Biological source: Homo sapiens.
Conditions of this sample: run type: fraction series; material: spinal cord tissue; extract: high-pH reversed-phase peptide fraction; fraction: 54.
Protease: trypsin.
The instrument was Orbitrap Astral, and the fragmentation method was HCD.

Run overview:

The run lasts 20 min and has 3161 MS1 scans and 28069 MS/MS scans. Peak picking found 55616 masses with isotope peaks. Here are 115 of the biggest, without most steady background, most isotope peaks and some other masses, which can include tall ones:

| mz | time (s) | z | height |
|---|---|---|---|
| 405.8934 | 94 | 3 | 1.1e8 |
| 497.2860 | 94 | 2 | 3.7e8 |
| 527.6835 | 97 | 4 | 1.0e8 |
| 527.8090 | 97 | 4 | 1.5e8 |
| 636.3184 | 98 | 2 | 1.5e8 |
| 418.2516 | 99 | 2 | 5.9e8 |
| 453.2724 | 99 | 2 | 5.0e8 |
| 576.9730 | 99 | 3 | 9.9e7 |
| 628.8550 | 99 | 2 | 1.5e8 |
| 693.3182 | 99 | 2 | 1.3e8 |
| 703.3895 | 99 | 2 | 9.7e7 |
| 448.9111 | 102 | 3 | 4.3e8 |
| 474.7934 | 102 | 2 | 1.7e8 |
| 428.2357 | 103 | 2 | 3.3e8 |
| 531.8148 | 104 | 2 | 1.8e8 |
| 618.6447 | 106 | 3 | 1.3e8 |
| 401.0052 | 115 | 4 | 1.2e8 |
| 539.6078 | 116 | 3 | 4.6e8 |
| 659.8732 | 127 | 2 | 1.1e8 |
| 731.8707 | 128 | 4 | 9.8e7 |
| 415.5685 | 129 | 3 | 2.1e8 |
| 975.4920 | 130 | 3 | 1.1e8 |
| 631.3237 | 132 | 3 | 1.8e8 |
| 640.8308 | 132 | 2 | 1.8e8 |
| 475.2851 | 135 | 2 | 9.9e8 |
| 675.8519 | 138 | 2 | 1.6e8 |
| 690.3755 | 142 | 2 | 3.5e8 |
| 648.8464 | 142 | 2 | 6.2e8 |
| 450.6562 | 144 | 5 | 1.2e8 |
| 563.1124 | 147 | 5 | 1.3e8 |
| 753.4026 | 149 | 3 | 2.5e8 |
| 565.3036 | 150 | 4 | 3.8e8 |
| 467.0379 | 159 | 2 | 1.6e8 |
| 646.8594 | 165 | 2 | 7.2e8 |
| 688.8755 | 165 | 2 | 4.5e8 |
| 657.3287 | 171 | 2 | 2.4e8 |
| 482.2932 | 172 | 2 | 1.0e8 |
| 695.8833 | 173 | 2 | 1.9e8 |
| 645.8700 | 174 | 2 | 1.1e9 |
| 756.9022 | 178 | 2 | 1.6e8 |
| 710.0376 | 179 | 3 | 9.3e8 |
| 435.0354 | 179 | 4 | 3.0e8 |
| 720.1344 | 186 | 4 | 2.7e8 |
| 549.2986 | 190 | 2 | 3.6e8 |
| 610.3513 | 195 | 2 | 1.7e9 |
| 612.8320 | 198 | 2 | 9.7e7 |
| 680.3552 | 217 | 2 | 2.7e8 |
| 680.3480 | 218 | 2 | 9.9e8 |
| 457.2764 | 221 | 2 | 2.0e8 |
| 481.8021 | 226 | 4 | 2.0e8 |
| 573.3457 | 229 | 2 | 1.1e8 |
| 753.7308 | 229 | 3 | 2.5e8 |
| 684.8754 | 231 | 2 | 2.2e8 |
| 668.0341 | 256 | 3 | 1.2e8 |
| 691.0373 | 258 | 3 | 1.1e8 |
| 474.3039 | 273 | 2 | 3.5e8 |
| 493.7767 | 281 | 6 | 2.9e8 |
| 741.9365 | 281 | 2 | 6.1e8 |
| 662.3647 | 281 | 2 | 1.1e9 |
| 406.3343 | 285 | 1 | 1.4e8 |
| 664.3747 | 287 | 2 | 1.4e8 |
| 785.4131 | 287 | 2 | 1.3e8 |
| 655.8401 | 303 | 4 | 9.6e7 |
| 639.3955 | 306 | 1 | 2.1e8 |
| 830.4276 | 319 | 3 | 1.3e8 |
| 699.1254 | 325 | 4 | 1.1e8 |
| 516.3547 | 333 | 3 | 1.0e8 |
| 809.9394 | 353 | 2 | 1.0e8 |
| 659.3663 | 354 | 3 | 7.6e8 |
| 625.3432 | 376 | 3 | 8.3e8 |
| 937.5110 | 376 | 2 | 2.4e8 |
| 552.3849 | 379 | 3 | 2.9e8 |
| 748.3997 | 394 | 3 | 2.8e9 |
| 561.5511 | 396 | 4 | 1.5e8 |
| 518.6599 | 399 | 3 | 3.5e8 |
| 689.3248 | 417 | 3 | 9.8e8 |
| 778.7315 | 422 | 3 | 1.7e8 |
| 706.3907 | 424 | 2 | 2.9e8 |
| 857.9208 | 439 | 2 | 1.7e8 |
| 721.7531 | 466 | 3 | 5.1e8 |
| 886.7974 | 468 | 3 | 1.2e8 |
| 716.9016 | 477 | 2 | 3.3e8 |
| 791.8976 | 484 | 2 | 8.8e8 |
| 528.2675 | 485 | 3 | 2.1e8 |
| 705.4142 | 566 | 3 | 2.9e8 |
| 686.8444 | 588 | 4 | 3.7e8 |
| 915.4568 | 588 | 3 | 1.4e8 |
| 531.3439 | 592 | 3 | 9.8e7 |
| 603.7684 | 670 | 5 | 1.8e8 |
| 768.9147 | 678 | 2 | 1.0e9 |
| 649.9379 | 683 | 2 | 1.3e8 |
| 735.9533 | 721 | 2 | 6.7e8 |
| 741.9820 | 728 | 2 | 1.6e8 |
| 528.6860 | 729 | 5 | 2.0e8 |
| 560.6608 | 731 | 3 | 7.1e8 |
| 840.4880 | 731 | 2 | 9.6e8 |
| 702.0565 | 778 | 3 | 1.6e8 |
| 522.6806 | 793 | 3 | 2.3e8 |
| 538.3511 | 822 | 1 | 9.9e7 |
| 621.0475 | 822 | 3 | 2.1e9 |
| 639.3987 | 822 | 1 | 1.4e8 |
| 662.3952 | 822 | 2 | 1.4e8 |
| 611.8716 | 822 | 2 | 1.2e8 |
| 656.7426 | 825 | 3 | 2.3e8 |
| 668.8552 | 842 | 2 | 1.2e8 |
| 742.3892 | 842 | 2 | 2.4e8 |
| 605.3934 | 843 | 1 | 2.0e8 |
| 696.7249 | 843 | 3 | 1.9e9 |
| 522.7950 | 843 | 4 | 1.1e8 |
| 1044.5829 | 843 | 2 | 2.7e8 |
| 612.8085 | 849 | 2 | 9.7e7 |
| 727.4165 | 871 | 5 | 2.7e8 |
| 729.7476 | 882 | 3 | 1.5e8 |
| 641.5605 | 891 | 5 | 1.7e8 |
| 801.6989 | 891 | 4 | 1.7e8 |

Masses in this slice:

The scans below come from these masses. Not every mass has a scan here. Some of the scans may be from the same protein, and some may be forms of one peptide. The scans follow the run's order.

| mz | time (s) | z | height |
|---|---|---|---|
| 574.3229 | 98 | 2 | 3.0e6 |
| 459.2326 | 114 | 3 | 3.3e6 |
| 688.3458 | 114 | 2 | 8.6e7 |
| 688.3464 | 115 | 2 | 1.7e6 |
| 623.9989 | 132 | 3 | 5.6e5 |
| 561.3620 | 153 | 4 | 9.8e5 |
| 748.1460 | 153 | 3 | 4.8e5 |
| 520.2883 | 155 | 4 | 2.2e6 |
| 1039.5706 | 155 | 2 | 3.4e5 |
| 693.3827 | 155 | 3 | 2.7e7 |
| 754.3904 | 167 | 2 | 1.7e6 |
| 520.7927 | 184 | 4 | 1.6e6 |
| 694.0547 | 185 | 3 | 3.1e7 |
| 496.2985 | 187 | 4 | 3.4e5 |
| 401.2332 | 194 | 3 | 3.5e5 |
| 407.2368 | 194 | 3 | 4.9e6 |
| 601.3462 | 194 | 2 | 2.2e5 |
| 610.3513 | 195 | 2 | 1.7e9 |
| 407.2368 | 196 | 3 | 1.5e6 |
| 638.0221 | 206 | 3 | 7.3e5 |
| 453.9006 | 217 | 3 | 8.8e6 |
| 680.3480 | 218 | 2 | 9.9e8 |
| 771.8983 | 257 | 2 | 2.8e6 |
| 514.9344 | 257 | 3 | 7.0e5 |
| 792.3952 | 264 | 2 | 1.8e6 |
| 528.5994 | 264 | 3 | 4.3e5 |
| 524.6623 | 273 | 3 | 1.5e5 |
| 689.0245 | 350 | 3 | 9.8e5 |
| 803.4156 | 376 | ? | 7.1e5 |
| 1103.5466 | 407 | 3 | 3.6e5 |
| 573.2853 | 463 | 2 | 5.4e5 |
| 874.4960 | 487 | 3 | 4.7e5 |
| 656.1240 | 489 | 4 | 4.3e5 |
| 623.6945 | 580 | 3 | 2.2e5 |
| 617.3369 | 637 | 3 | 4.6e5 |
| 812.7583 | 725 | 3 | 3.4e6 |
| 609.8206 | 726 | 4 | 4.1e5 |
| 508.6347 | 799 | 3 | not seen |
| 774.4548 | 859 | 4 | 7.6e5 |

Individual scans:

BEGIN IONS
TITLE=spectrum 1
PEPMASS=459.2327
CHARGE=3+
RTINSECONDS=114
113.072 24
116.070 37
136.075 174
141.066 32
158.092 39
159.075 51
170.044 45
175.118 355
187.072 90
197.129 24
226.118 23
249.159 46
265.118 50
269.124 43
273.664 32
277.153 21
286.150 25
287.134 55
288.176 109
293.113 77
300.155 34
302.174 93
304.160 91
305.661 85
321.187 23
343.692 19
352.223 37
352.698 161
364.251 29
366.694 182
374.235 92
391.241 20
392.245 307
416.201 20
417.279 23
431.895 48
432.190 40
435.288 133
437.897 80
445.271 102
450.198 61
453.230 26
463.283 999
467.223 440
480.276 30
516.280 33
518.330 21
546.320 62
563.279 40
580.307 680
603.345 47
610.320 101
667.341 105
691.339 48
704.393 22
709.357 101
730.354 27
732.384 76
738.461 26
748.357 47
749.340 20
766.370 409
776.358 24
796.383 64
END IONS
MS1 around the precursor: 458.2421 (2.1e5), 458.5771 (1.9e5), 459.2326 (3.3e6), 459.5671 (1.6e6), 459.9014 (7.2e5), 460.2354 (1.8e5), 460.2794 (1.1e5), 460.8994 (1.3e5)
Ion assignments:
136.075,Imm-Y
158.092,y1-NH3
159.075,int. GE-CO
175.118,y1
187.072,int. GE
249.159,int. LY-CO
265.118,int. YE-CO
277.153,int. LY
286.150,y2-H2O
287.134,y2-NH3
293.113,int. YE
300.155,int. GEL
304.160,y2
364.251,a1
392.245,b1
435.288,a2
437.897,precursor-CH4SO+++
445.271,b2-H2O
450.198,y3-NH3
453.230,precursor-H2O+++
463.283,b2
467.223,y3
546.320,b3-CH4SO
563.279,y4-NH3
580.307,y4
603.345,b4-CH4SO
610.320,b3
667.341,b4
691.339,y5-H2O
709.357,y5
732.384,b5-CH4SO
748.357,y6-H2O
749.340,y6-NH3
766.370,y6
796.383,b5
Rank 1: [TMTpro]-SAM[Oxidation]GELYER
Conf.: very high
From: Neurofilament heavy polypeptide (NEFH, P12036)

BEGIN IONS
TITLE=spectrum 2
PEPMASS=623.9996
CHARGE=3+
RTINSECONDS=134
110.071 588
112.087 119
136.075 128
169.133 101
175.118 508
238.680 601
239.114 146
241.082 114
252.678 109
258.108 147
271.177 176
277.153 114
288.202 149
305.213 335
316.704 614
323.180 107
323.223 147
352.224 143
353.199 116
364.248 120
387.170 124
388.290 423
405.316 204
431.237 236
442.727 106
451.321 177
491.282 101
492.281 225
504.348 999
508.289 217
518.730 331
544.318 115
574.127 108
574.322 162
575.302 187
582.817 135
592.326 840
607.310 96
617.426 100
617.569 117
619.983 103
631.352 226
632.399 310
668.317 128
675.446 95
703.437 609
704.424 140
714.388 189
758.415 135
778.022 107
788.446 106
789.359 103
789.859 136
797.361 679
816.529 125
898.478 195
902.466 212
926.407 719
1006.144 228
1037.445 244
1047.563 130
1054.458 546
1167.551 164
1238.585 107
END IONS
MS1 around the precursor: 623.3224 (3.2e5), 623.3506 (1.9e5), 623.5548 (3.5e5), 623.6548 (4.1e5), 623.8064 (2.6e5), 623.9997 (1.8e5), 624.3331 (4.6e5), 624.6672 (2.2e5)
Ion assignments:
112.087,Imm-R-NH3
136.075,Imm-Y
175.118,y1
252.678,b2++
258.108,int. QE
271.177,y2-NH3
277.153,int. YL
288.202,y2
305.213,intact tag
316.704,b3++
352.224,b4++
405.316,a1
504.348,b2
508.289,y4
518.730,y8-H2O++
632.399,b3
668.317,y5
675.446,a4
703.437,b4
797.361,y6
816.529,b5
926.407,y7
1037.445,y8-NH3
1054.458,y8
1167.551,y9
1238.585,y10
Rank 1: K[TMTpro]AQALQEEC[Carbamidomethyl]GYLR
Conf.: high
Other possibilities: [TMTpro]-KAQALQEEC[Carbamidomethyl]GYLR (very low)
From: Neurofilament heavy polypeptide (NEFH, P12036)

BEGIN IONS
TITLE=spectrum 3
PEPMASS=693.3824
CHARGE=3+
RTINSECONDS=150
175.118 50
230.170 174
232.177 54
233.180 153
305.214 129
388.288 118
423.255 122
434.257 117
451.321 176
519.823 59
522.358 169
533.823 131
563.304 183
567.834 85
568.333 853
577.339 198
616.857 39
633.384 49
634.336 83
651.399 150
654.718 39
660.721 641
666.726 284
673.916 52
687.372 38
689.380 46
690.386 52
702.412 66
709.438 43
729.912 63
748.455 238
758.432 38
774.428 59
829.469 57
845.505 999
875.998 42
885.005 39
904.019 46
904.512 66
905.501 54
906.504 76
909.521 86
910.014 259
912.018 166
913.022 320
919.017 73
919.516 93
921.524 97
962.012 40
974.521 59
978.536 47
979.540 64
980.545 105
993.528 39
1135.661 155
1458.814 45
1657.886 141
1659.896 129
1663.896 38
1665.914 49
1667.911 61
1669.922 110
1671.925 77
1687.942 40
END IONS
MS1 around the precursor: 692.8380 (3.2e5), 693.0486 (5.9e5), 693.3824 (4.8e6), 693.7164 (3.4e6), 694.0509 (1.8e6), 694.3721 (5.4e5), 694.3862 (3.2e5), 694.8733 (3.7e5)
Ion assignments:
305.214,intact tag
423.255,y5++
434.257,b1
451.321,y1
522.358,y2
533.823,b4++
563.304,b2
568.333,b5-H3PO4++
616.857,b6-H3PO4++
633.384,y3-H2O
634.336,b3
651.399,y3
660.721,precursor-H3PO4+++
673.916,y7-H3PO4++
709.438,y8-H3PO4++
729.912,b8-H3PO4++
748.455,y4
758.432,y8++
845.505,y5
1135.661,b5-H3PO4
1458.814,b8-H3PO4
Rank 1: [TMTpro]-EEAK[TMTpro]S[Phospho]PPEAK[TMTpro]
Conf.: very high
From: Neurofilament heavy polypeptide (NEFH, P12036)

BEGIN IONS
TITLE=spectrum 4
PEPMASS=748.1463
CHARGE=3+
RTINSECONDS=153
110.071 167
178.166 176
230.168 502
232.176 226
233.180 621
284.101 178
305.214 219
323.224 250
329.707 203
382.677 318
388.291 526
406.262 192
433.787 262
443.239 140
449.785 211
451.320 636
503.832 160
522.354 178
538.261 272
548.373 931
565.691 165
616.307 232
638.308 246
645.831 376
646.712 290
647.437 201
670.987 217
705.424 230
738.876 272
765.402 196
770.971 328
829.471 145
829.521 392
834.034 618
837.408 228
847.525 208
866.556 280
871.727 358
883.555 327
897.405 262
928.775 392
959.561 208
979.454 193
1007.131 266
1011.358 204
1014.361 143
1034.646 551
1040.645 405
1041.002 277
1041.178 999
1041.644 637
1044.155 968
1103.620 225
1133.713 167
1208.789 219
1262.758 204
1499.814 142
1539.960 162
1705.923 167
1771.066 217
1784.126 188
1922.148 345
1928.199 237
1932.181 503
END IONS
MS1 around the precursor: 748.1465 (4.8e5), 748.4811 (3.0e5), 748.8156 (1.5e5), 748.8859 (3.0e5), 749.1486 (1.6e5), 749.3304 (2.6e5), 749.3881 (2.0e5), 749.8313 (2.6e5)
Ion assignments:
305.214,intact tag
433.787,b2++
451.320,y1
548.373,y2
866.556,b2
1034.646,b4
1133.713,b5
1208.789,y5
1262.758,b6
Rank 1: [TMTpro]-K[TMTpro]EPAVEK[TMTpro]PK[TMTpro]
Conf.: very high
From: Neurofilament heavy polypeptide (NEFH, P12036)

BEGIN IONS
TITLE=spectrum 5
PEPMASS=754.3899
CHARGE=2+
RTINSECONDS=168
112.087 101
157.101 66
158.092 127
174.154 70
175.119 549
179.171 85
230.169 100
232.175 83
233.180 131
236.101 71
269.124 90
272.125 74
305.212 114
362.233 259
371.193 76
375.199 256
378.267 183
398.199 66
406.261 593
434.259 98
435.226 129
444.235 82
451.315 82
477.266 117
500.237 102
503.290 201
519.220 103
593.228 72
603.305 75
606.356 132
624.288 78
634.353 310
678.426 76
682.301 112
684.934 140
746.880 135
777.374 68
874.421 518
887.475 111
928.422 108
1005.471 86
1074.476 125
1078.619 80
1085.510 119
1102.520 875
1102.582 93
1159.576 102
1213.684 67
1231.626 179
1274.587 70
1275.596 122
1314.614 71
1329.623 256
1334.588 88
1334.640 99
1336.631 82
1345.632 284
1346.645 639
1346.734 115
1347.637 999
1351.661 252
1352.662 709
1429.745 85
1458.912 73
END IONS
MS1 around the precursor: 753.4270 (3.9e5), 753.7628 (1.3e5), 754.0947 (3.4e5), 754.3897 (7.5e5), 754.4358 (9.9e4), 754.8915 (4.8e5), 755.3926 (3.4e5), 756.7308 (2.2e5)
Ion assignments:
112.087,Imm-R-NH3
158.092,y1-NH3
175.119,y1
272.125,int. PSS
305.212,intact tag
371.193,int. PSSV
375.199,y3
378.267,a1
406.261,b1
500.237,int. PSSVE
603.305,y5
606.356,a3
634.353,b3
777.374,y7
874.421,y8
887.475,b6-H2O
1005.471,y9
1102.520,y10
Rank 1: [TMTpro]-TPMPSSVEAER
Conf.: very high
From: Nuclear distribution protein nudE homolog 1 (NDE1, Q9NXR1)

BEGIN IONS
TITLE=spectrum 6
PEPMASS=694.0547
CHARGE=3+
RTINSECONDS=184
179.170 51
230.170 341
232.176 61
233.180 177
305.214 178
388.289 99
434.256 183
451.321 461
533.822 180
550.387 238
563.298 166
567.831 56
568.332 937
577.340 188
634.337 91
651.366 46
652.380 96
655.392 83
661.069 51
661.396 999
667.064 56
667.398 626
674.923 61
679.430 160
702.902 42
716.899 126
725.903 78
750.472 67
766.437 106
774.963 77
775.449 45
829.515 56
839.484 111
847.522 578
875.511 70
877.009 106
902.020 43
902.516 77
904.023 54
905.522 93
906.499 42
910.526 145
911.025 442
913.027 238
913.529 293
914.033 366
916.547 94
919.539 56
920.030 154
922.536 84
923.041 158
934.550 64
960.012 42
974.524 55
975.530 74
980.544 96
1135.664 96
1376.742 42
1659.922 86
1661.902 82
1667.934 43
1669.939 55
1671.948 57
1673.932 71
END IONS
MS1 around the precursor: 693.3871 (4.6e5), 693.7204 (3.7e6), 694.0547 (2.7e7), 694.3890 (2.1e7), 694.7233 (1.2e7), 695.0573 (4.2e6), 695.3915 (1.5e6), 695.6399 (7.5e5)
Ion assignments:
305.214,intact tag
434.256,b1
451.321,y1
533.822,b4++
550.387,y2
563.298,b2
568.332,b5-H3PO4++
634.337,b3
652.380,b7-H3PO4++
661.396,precursor-H3PO4+++
674.923,y7-H3PO4++
679.430,y3
716.899,b8-H3PO4++
750.472,y4
766.437,b9-H3PO4++
774.963,y9-H3PO4++
829.515,y5-H2O
847.522,y5
916.547,y6-H3PO4
1135.664,b5-H3PO4
Rank 1: [TMTpro]-EEAK[TMTpro]S[Phospho]PAEVK[TMTpro]
Conf.: very high
From: Neurofilament heavy polypeptide (NEFH, P12036)

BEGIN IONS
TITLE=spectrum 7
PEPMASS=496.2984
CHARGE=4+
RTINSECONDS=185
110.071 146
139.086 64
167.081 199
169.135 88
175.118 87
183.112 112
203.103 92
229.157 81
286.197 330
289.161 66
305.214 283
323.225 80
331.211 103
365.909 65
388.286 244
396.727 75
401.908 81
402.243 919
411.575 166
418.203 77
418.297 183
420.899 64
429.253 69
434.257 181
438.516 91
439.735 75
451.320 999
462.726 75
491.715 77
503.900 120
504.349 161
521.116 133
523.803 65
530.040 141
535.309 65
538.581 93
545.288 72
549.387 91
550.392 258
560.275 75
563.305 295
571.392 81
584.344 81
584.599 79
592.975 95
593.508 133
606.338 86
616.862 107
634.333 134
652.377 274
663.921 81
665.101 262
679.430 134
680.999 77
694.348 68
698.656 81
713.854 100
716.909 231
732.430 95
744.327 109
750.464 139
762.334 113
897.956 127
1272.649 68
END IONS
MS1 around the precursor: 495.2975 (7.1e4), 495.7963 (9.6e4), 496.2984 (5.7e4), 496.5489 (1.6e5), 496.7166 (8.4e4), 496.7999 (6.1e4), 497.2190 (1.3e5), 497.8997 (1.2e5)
Relative to scan 6, the neutral mass is about 97.98 Da lighter. Shared peaks include scan 6's b1, b2, b3, y1, y2, y3 and y4.
Ion assignments:
305.214,intact tag
331.211,y3-H2O++
434.257,b1
451.320,y1
535.309,a2
545.288,b2-H2O
550.392,y2
563.305,b2
606.338,a3
616.862,b6++
634.333,b3
652.377,b7++
679.430,y3
716.909,b8++
750.464,y4
Rank 1: [TMTpro]-EEAK[TMTpro]S[Dehydrated]PAEVK[TMTpro]
Conf.: high
From: Neurofilament heavy polypeptide (NEFH, P12036)

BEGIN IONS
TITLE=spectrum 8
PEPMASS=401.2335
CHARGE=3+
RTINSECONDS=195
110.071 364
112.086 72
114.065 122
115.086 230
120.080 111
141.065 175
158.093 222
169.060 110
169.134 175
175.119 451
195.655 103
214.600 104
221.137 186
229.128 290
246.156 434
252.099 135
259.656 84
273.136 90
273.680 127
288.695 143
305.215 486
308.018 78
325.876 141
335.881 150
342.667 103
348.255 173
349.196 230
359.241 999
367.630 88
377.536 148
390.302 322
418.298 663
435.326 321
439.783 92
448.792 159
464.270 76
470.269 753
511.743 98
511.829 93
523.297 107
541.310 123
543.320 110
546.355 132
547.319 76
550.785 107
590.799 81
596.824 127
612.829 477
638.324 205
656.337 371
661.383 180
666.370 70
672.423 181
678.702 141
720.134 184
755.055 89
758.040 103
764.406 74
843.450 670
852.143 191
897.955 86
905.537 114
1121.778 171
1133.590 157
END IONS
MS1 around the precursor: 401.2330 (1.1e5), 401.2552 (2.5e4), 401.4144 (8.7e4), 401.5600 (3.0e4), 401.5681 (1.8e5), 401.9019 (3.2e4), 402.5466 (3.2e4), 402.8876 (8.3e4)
Ion assignments:
112.086,Imm-R-NH3
158.093,y1-NH3
175.119,y1
229.128,y2-NH3
246.156,y2
305.215,intact tag
359.241,y3
390.302,a1
418.298,b1
470.269,y4
523.297,y5-H2O
541.310,y5
546.355,b2
638.324,y6-H2O
656.337,y6
661.383,b3
843.450,b5
Rank 1: [TMTpro]-LQDAE[Dehydrated]IAR
Conf.: high
From: Protein S100-A6 (S100A6, P06703)

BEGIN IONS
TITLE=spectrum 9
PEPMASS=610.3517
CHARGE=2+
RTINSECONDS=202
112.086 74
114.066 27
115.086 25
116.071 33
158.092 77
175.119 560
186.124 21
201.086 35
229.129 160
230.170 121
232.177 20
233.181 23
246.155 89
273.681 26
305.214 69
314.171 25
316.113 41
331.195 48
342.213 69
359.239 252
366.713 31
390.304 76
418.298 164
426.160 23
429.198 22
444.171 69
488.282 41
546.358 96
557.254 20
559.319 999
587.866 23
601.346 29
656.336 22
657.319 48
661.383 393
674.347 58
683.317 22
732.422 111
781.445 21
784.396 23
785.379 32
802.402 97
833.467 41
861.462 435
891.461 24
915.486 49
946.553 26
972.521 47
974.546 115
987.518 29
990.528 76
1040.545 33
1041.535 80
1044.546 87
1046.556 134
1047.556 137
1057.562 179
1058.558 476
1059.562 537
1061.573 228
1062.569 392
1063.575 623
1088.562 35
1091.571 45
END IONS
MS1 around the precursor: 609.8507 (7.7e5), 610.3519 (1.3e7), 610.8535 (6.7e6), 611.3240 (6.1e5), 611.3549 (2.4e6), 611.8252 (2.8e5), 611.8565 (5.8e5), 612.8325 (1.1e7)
Compared with scan 8, the neutral mass is about 18.01 Da heavier. Shared peaks include that scan's b1, b2, b3, y1, y2 and y3. Moved by the same mass: that scan's b5 to 861.462, y4 to 488.282, y5 to 559.319, y6 to 674.347.
Ion assignments:
112.086,Imm-R-NH3
158.092,y1-NH3
175.119,y1
201.086,int. AE
229.129,y2-NH3
246.155,y2
305.214,intact tag
314.171,int. AEI
316.113,int. DAE
342.213,y3-NH3
359.239,y3
390.304,a1
418.298,b1
429.198,int. DAEI
444.171,int. QDAE
488.282,y4
546.358,b2
559.319,y5
601.346,precursor-H2O++
656.336,y6-H2O
657.319,y6-NH3
661.383,b3
674.347,y6
732.422,b4
784.396,y7-H2O
785.379,y7-NH3
802.402,y7
833.467,a5
861.462,b5
946.553,a6
974.546,b6
Rank 1: [TMTpro]-LQDAEIAR
Conf.: very high
From: Protein S100-A6 (S100A6, P06703)

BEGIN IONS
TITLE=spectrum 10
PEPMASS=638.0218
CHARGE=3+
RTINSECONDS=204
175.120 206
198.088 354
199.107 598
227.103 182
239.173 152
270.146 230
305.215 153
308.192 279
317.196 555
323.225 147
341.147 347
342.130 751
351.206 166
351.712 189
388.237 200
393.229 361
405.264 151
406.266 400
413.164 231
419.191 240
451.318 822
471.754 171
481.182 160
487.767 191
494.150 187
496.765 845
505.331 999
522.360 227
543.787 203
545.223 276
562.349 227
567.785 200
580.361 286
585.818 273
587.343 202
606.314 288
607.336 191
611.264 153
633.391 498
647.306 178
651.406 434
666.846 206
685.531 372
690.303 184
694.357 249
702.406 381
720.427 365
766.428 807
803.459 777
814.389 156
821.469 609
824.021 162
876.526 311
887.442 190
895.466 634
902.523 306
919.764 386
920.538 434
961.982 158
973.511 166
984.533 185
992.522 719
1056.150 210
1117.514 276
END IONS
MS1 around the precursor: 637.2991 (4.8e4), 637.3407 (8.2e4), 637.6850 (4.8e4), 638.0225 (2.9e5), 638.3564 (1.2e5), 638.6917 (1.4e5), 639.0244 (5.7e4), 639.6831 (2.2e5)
Ion assignments:
199.107,int. PE-CO
227.103,int. PE
305.215,intact tag
317.196,y3-H2O++
342.130,int. PED
406.266,b1
413.164,int. PEDA
451.318,y1
496.765,y6++
505.331,b2
562.349,y2-H2O
580.361,y2
633.391,b3
651.406,y3
702.406,b4-H2O
720.427,b4
766.428,y4
803.459,b5-H2O
821.469,b5
895.466,y5
902.523,b6-H2O
920.538,b6
992.522,y6
Rank 1: [TMTpro]-TVQSTVPEDAEK[TMTpro]
Conf.: very high
From: Dedicator of cytokinesis protein 11 (DOCK11, Q5JSL3)

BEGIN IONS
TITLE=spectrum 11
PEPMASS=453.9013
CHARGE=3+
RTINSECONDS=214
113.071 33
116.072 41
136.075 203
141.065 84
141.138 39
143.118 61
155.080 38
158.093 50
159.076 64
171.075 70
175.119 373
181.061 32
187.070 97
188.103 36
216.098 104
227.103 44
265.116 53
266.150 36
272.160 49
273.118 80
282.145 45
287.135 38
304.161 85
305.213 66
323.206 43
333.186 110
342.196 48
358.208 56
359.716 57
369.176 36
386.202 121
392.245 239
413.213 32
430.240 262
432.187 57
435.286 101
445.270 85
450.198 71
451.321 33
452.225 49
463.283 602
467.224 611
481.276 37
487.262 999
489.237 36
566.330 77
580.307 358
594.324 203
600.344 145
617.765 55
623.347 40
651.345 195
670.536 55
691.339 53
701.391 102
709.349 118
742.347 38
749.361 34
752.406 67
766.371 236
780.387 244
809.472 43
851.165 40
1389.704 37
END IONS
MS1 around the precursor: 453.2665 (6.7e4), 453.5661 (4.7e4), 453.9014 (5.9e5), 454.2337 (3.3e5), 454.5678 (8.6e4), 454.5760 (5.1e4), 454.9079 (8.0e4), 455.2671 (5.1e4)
Against scan 1, this peptide measures about 15.99 Da lighter. The peaks in common include scan 1's b1, b2, y1, y2, y3, y4, y5 and y6. Moved by the same mass: scan 1's b3 to 594.324, b4 to 651.345, b5 to 780.387.
Ion assignments:
136.075,Imm-Y
158.093,y1-NH3
159.076,int. GE-CO
175.119,y1
187.070,int. GE
282.145,y4-NH3++
287.135,y2-NH3
304.161,y2
305.213,intact tag
392.245,b1
435.286,a2
445.270,b2-H2O
450.198,y3-NH3
463.283,b2
467.224,y3
566.330,a3
580.307,y4
594.324,b3
623.347,a4
651.345,b4
691.339,y5-H2O
709.349,y5
766.371,y6
780.387,b5
Rank 1: [TMTpro]-SAMGELYER
Conf.: very high
From: Neurofilament heavy polypeptide (NEFH, P12036)

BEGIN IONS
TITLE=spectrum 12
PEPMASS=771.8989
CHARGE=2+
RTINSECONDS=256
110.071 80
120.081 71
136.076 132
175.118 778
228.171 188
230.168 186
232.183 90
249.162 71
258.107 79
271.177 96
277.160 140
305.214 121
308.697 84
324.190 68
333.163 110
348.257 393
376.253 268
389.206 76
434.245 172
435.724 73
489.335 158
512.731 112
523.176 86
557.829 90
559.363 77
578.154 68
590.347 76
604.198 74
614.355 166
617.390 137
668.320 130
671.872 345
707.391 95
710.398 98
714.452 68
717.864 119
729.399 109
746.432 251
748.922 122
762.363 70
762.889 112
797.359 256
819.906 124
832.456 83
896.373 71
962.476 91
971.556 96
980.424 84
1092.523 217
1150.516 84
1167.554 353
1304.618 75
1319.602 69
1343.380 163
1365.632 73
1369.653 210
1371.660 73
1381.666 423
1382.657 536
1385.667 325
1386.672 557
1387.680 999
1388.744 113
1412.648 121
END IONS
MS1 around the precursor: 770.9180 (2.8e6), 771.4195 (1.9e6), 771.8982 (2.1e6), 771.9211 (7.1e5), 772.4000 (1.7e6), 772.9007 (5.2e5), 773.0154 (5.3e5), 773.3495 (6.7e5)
Compared with scan 2, the neutral mass is about 327.19 Da lighter. Recurring here: that scan's y1, y5, y6 and y9. Moved by the same mass: scan 2's b4 to 376.253 (b1 here), b5 to 489.335 (b2 here).
Ion assignments:
136.076,Imm-Y
175.118,y1
271.177,y2-NH3
305.214,intact tag
348.257,a1
376.253,b1
434.245,y3-NH3
489.335,b2
617.390,b3
668.320,y5
729.399,b4-NH3
746.432,b4
762.889,precursor-H2O++
797.359,y6
1092.523,b7
1150.516,y9-NH3
1167.554,y9
Rank 1: [TMTpro]-ALQEEC[Carbamidomethyl]GYLR
Conf.: very high
From: Neurofilament heavy polypeptide (NEFH, P12036)

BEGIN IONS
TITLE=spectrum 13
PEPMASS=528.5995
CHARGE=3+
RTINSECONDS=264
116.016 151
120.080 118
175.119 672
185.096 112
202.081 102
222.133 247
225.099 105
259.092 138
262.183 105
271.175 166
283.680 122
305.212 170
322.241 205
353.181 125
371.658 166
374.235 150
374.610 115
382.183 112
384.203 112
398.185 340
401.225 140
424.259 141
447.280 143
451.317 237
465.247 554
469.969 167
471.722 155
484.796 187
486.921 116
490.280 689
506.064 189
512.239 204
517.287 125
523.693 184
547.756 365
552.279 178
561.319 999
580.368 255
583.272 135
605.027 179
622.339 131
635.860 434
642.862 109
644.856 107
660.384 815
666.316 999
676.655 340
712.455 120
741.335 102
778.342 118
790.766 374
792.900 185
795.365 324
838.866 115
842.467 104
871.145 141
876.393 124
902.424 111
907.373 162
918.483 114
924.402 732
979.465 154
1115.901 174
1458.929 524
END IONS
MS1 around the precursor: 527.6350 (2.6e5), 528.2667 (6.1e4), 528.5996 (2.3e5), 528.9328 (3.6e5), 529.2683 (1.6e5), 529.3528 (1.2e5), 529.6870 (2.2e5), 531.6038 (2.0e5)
Ion assignments:
175.119,y1
202.081,int. SN
259.092,int. EE
271.175,y2-NH3
305.212,intact tag
465.247,b1
490.280,y4
552.279,b2
561.319,y5
660.384,y6
666.316,b3
778.342,b4-NH3
795.365,b4
907.373,b5-NH3
918.483,y8
924.402,b5
Rank 1: [TMTpro]-C[Carbamidomethyl]SNEEVAAMIR
Conf.: very high
From: Inverted formin-2 (INF2, Q27J81)

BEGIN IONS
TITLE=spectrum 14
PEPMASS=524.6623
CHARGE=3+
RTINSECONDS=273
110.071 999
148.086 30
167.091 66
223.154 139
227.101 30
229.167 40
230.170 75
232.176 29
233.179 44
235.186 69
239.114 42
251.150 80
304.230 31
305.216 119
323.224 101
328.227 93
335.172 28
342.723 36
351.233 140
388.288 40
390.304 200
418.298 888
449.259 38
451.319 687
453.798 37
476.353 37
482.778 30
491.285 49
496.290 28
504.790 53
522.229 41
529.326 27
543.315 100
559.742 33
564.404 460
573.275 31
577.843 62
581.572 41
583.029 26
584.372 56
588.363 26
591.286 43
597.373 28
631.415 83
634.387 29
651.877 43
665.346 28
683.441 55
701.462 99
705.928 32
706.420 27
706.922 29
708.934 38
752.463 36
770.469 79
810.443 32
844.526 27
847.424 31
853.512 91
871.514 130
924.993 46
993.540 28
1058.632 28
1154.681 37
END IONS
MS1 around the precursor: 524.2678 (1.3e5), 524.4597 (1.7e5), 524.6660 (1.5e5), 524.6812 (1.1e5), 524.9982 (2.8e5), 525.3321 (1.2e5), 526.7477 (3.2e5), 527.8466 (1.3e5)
Ion assignments:
110.071,Imm-H
223.154,int. HI-CO
239.114,int. TH
251.150,int. HI
305.216,intact tag
342.723,y3-NH3++
351.233,y3++
390.304,a1
418.298,b1
451.319,y1
504.790,b7++
529.326,y7++
564.404,y2
577.843,y8++
584.372,b3
591.286,int. PS[Dehydrated]VSTH
683.441,b4
701.462,y3
752.463,b5-H2O
770.469,b5
853.512,b6-H2O
871.514,b6
1154.681,y8
Rank 1: [TMTpro]-IPS[Dehydrated]VSTHIK[TMTpro]
Conf.: high
From: Neurofilament heavy polypeptide (NEFH, P12036)

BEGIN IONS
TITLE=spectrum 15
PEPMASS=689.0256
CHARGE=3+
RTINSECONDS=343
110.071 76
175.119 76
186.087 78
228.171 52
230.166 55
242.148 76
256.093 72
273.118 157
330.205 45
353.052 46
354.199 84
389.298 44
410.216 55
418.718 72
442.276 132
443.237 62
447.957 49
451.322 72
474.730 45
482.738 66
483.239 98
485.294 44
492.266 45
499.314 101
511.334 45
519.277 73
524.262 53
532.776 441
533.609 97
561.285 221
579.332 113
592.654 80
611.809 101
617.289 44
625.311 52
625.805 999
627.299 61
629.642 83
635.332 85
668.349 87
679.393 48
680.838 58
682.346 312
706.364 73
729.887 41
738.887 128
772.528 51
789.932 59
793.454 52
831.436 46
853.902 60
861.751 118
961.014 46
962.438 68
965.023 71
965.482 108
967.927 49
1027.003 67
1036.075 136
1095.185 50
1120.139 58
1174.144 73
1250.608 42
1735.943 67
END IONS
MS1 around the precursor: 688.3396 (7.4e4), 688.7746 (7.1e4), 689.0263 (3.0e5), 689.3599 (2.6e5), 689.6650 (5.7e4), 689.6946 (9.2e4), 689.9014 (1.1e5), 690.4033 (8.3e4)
Ion assignments:
110.071,Imm-H
186.087,int. GQ
242.148,int. QI
273.118,y3-H2O
354.199,b3++
418.718,b4++
442.276,b1
474.730,b5-NH3++
483.239,b5++
524.262,b6-NH3++
532.776,b6++
561.285,b7++
579.332,b2
617.289,b8-NH3++
625.805,b8++
679.393,a3
682.346,b9++
729.887,b10-H2O++
738.887,b10++
831.436,b12++
965.482,b5
1250.608,b8
Rank 1: [TMTpro]-HHQEEVGELLGQIQGS
Conf.: very high
From: Neurofilament heavy polypeptide (NEFH, P12036)

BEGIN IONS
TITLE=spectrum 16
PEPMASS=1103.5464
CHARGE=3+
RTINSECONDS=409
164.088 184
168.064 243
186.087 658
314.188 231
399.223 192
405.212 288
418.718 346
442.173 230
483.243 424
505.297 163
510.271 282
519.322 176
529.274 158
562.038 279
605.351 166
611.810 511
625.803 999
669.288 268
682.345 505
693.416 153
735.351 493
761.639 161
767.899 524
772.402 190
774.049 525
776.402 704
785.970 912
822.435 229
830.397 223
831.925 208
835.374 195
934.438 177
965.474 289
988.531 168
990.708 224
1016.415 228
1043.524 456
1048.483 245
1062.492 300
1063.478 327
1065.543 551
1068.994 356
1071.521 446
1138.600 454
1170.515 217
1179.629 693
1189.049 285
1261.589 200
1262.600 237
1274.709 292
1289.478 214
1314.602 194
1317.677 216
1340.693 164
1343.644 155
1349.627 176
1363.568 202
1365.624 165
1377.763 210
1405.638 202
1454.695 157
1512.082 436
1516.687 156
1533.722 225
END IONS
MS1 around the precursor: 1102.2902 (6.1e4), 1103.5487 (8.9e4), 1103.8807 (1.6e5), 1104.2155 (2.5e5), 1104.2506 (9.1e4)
Ion assignments:
399.223,int. VGEL
405.212,y3
418.718,b4++
483.243,b5++
625.803,b8++
682.345,b9++
735.351,y6
831.925,b12++
934.438,y8
965.474,b5
1062.492,y9
1261.589,y12
1262.600,y12 iso1
1405.638,y14
1516.687,y15-NH3
1533.722,y15
Rank 1: [TMTpro]-HHQEEVGELLGQ[Deamidated]IQGSGAAQAQMQAETR
Conf.: very low
From: Neurofilament heavy polypeptide (NEFH, P12036), if the peptide is right

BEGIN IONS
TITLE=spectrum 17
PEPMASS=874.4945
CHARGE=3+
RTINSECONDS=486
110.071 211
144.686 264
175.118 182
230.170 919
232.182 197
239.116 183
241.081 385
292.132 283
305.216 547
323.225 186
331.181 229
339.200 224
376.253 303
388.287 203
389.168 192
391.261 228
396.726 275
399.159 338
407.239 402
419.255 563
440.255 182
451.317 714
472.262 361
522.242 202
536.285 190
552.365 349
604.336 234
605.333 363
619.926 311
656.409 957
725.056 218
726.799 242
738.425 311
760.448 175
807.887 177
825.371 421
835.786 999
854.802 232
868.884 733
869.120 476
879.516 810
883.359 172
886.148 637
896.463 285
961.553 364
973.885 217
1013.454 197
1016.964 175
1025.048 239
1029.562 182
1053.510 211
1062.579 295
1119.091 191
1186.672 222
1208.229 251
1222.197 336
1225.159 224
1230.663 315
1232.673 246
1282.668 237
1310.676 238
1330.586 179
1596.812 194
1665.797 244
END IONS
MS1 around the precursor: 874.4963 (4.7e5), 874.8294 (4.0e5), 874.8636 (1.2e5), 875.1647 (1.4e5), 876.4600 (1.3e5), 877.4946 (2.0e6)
Ion assignments:
391.261,a1
419.255,b1
440.255,y5++
451.317,y1
552.365,y2
605.333,b2
656.409,y6++
760.448,int. K[TMTpro]PET
879.516,y5
961.553,b6
1282.668,a9
1310.676,b9
Rank 1: [TMTpro]-NWGLSVYADK[TMTpro]PETTK[TMTpro]
Conf.: very high
From: Alpha-1-acid glycoprotein 1 (ORM1, P02763)

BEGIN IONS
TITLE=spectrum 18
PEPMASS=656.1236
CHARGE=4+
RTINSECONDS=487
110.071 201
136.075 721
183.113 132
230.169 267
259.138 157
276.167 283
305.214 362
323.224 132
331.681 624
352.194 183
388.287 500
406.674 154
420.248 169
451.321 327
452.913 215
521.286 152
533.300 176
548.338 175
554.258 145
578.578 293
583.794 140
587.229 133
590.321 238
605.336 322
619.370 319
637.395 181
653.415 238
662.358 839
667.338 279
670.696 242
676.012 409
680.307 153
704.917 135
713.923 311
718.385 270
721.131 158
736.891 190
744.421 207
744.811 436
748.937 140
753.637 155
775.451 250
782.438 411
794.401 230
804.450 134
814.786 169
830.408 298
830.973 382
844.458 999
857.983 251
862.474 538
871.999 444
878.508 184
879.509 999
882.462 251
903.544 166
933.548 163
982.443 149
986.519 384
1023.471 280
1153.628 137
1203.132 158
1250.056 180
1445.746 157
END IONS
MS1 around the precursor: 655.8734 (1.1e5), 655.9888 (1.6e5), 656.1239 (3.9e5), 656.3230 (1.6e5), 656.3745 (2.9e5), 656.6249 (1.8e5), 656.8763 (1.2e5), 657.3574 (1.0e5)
Same neutral mass as scan 17, at another charge and at about the same time. Shared peaks include that scan's b2, y1 and y5.
Ion assignments:
136.075,Imm-Y
305.214,intact tag
451.321,y1
605.336,b2
619.370,int. ADK[TMTpro]
653.415,y3
662.358,b3
704.917,y7-H2O++
713.923,y7++
782.438,int. YADK[TMTpro]
830.973,y9++
844.458,b5-H2O
862.474,b5
879.509,y5
Rank 1: [TMTpro]-NWGLSVYADK[TMTpro]PETTK[TMTpro]
Conf.: very high
From: Alpha-1-acid glycoprotein 1 (ORM1, P02763)

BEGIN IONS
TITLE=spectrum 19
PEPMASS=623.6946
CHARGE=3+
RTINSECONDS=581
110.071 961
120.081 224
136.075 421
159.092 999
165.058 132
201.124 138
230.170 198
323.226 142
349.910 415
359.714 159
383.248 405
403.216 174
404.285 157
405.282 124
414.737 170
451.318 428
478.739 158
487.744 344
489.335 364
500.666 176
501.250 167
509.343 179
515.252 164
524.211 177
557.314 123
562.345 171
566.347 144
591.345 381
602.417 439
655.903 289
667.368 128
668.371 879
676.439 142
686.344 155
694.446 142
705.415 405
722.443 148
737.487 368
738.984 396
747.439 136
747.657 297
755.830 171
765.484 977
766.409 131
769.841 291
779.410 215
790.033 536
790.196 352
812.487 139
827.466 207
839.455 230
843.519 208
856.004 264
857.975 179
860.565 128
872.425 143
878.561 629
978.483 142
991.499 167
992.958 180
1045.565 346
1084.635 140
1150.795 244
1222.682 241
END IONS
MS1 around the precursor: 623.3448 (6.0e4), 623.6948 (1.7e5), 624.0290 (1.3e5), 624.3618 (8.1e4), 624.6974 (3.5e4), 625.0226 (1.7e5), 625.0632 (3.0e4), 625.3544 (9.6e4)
Ion assignments:
110.071,Imm-H
136.075,Imm-Y
159.092,Imm-W
403.216,y4++
451.318,y1
487.744,y5-NH3++
489.335,b2
602.417,b3
668.371,y3
737.487,a4
765.484,b4
860.565,b5-H2O
878.561,b5
991.499,y5
Rank 1: [TMTpro]-ALIYLWHGC[Carbamidomethyl]K[TMTpro]
Conf.: very high
From: Supervillin (SVIL, O95425)

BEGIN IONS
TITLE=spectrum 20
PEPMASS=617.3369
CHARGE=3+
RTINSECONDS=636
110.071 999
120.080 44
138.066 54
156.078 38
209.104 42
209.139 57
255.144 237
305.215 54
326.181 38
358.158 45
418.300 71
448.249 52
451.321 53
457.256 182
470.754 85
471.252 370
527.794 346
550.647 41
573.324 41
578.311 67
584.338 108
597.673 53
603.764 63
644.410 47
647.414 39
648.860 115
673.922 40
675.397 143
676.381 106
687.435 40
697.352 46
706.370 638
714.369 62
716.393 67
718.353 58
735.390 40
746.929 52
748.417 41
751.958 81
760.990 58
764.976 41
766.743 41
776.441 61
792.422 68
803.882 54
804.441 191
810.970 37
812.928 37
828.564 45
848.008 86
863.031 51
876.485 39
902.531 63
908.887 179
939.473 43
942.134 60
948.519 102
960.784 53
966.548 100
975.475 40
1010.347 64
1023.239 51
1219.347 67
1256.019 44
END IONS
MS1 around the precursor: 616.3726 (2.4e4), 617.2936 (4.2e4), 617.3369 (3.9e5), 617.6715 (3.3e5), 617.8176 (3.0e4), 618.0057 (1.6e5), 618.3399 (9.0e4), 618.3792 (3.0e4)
Ion assignments:
110.071,Imm-H
209.104,int. AH
255.144,y2
305.215,intact tag
326.181,y3
358.158,int. LED
418.300,b1
471.252,b5++
527.794,b6++
584.338,b7++
648.860,b8++
675.397,b3
706.370,b9++
776.441,a4
804.441,b4
Rank 1: [TMTpro]-LEQEHLLEDIAHV
Conf.: very high
From: Neurofilament heavy polypeptide (NEFH, P12036)

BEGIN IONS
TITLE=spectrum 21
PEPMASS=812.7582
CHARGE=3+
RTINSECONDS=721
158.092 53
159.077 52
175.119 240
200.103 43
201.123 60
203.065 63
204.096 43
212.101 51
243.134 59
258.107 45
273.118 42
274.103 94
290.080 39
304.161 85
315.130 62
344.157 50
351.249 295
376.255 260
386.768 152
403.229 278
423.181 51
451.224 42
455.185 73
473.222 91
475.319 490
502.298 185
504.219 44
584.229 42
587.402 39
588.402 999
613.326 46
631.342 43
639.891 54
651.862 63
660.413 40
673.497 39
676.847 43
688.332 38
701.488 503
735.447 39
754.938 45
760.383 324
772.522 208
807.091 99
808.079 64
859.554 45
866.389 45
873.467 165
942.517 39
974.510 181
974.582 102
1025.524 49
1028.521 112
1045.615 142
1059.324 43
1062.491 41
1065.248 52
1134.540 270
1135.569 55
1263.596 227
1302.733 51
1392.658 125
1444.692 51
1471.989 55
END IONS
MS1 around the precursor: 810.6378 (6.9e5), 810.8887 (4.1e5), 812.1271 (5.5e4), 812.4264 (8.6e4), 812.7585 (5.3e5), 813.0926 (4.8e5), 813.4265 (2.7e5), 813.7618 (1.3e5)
Ion assignments:
158.092,y1-NH3
159.077,int. AS
175.119,y1
200.103,int. AQ
203.065,int. SD
243.134,int. LE
258.107,int. QE
274.103,int. ASD
290.080,int. EC[Carbamidomethyl]
304.161,y2
315.130,int. DAQ
376.255,b1
403.229,y3
473.222,int. TLEE
475.319,b2
502.298,y4
588.402,b3
613.326,y5-H2O
631.342,y5
673.497,a4
701.488,b4
760.383,y6
772.522,b5
807.091,precursor-NH3+++
859.554,b6
873.467,y7
974.510,y8
974.582,b7
1045.615,b8
1134.540,y9
1263.596,y10
1302.733,b10
1444.692,y12-H2O
Rank 1: [TMTpro]-AVLLASDAQEC[Carbamidomethyl]TLEEVVER
Conf.: very high
From: Inverted formin-2 (INF2, Q27J81)

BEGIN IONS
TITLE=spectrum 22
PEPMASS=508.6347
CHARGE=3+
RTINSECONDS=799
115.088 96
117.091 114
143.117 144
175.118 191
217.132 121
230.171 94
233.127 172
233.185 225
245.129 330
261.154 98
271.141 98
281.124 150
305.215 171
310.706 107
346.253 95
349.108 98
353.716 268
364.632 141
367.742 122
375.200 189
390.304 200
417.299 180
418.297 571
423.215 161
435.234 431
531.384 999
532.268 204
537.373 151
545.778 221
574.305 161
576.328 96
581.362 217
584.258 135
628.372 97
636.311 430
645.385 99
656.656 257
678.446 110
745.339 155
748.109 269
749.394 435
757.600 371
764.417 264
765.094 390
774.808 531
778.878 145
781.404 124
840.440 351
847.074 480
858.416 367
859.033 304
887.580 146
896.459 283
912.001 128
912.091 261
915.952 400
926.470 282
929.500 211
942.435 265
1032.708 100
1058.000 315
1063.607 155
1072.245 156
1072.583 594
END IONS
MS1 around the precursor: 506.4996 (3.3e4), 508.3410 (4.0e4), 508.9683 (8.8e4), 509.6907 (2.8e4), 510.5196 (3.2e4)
Ion assignments:
175.118,y1
305.215,intact tag
375.200,y6++
390.304,a1
418.297,b1
435.234,y3
531.384,b2
636.311,y5
749.394,y6
896.459,y7
Rank 1: [TMTpro]-LLPFLSNPYR
Conf.: very high
From: Apoptosis-stimulating of p53 protein 2 (TP53BP2, Q13625)

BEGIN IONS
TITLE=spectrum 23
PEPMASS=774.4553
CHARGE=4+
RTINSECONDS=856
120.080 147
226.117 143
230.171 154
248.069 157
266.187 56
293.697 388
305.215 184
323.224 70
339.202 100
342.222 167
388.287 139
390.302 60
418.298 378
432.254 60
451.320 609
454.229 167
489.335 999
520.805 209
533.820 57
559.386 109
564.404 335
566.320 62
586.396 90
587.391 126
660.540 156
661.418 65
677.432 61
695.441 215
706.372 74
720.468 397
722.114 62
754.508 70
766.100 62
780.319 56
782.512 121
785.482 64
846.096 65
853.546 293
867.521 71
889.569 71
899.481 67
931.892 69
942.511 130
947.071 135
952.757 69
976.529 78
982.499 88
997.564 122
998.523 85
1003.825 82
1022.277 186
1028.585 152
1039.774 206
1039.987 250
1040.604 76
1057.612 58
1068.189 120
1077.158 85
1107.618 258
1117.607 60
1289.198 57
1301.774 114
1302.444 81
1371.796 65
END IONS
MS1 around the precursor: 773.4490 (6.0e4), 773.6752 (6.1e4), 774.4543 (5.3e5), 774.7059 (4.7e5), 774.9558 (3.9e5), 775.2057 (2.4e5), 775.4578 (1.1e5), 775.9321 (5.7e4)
Ion assignments:
120.080,Imm-F
226.117,int. PQ
248.069,int. SC[Carbamidomethyl]
305.215,intact tag
339.202,int. PQL
390.302,a1
418.298,b1
451.320,y1
454.229,int. PQLD
489.335,b2
564.404,y2
586.396,b3
677.432,y3-H2O
695.441,y3
720.468,b9++
782.512,b5
853.546,b6
889.569,b12++
942.511,y5
947.071,b13++
1077.158,b15++
Rank 1: [TMTpro]-LAPPVAPGK[TMTpro]PQLDLFSC[Carbamidomethyl]MLK[TMTpro]
Conf.: very high
From: BMP/retinoic acid-inducible neural-specific protein 1 (BRINP1, O60477)

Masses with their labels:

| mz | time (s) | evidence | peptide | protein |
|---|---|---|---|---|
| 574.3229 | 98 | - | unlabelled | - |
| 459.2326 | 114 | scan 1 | [TMTpro]-SAM[Oxidation]GELYER | NEFH |
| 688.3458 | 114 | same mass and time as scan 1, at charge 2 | [TMTpro]-SAM[Oxidation]GELYER | NEFH |
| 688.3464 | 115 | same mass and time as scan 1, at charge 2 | [TMTpro]-SAM[Oxidation]GELYER | NEFH |
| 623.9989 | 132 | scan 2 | K[TMTpro]AQALQEEC[Carbamidomethyl]GYLR (site uncertain) | NEFH |
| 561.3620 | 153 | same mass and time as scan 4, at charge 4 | [TMTpro]-K[TMTpro]EPAVEK[TMTpro]PK[TMTpro] | NEFH |
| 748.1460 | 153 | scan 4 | [TMTpro]-K[TMTpro]EPAVEK[TMTpro]PK[TMTpro] | NEFH |
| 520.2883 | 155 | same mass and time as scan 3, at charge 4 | [TMTpro]-EEAK[TMTpro]S[Phospho]PPEAK[TMTpro] | NEFH |
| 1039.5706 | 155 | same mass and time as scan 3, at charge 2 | [TMTpro]-EEAK[TMTpro]S[Phospho]PPEAK[TMTpro] | NEFH |
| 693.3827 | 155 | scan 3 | [TMTpro]-EEAK[TMTpro]S[Phospho]PPEAK[TMTpro] | NEFH |
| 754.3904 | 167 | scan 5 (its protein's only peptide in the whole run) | [TMTpro]-TPMPSSVEAER | NDE1 (rests on one peptide) |
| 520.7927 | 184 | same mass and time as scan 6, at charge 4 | [TMTpro]-EEAK[TMTpro]S[Phospho]PAEVK[TMTpro] | NEFH |
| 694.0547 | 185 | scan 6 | [TMTpro]-EEAK[TMTpro]S[Phospho]PAEVK[TMTpro] | NEFH |
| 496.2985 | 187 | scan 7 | [TMTpro]-EEAK[TMTpro]S[Dehydrated]PAEVK[TMTpro] | NEFH |
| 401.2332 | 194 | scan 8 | [TMTpro]-LQDAE[Dehydrated]IAR | S100A6 |
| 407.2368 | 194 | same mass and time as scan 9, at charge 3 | [TMTpro]-LQDAEIAR | S100A6 |
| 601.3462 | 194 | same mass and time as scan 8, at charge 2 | [TMTpro]-LQDAE[Dehydrated]IAR | S100A6 |
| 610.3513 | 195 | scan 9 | [TMTpro]-LQDAEIAR | S100A6 |
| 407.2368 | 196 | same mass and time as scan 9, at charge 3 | [TMTpro]-LQDAEIAR | S100A6 |
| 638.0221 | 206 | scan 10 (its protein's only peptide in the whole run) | [TMTpro]-TVQSTVPEDAEK[TMTpro] | DOCK11 (rests on one peptide) |
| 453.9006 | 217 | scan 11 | [TMTpro]-SAMGELYER | NEFH |
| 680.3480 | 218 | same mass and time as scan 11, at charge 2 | [TMTpro]-SAMGELYER | NEFH |
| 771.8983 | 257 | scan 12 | [TMTpro]-ALQEEC[Carbamidomethyl]GYLR | NEFH |
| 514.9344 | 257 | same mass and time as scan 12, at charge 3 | [TMTpro]-ALQEEC[Carbamidomethyl]GYLR | NEFH |
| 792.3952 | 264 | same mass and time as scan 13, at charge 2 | [TMTpro]-C[Carbamidomethyl]SNEEVAAMIR | INF2 |
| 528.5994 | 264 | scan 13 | [TMTpro]-C[Carbamidomethyl]SNEEVAAMIR | INF2 |
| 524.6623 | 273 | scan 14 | [TMTpro]-IPS[Dehydrated]VSTHIK[TMTpro] | NEFH |
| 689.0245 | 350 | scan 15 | [TMTpro]-HHQEEVGELLGQIQGS | NEFH |
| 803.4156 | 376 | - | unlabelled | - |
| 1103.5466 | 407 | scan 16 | [TMTpro]-HHQEEVGELLGQ[Deamidated]IQGSGAAQAQMQAETR (only a guess) | NEFH, if the peptide is right |
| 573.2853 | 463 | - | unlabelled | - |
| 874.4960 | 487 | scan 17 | [TMTpro]-NWGLSVYADK[TMTpro]PETTK[TMTpro] | ORM1 |
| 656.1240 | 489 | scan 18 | [TMTpro]-NWGLSVYADK[TMTpro]PETTK[TMTpro] | ORM1 |
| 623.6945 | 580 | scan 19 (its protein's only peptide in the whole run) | [TMTpro]-ALIYLWHGC[Carbamidomethyl]K[TMTpro] | SVIL (rests on one peptide) |
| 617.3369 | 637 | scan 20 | [TMTpro]-LEQEHLLEDIAHV | NEFH |
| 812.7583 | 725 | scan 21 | [TMTpro]-AVLLASDAQEC[Carbamidomethyl]TLEEVVER | INF2 |
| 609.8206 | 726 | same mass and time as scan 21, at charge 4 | [TMTpro]-AVLLASDAQEC[Carbamidomethyl]TLEEVVER | INF2 |
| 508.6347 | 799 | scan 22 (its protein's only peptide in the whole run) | [TMTpro]-LLPFLSNPYR | TP53BP2 (rests on one peptide) |
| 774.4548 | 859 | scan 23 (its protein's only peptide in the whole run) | [TMTpro]-LAPPVAPGK[TMTpro]PQLDLFSC[Carbamidomethyl]MLK[TMTpro] | BRINP1 (rests on one peptide) |

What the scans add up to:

- Scans 1, 2, 3, 4, 6, 7, 11, 12, 14, 15 and 20: 9 peptides of Neurofilament heavy polypeptide (NEFH, P12036). These scans cover residues 140-148, 169-181, 219-231, 233-248, 429-437, 536-545, 556-565 and 878-886 of its 1020 residues. Scan 16 may belong here too.
- Scans 13 and 21: 2 peptides of Inverted formin-2 (INF2, Q27J81). These scans cover residues 322-340 and 650-660 of its 1249 residues.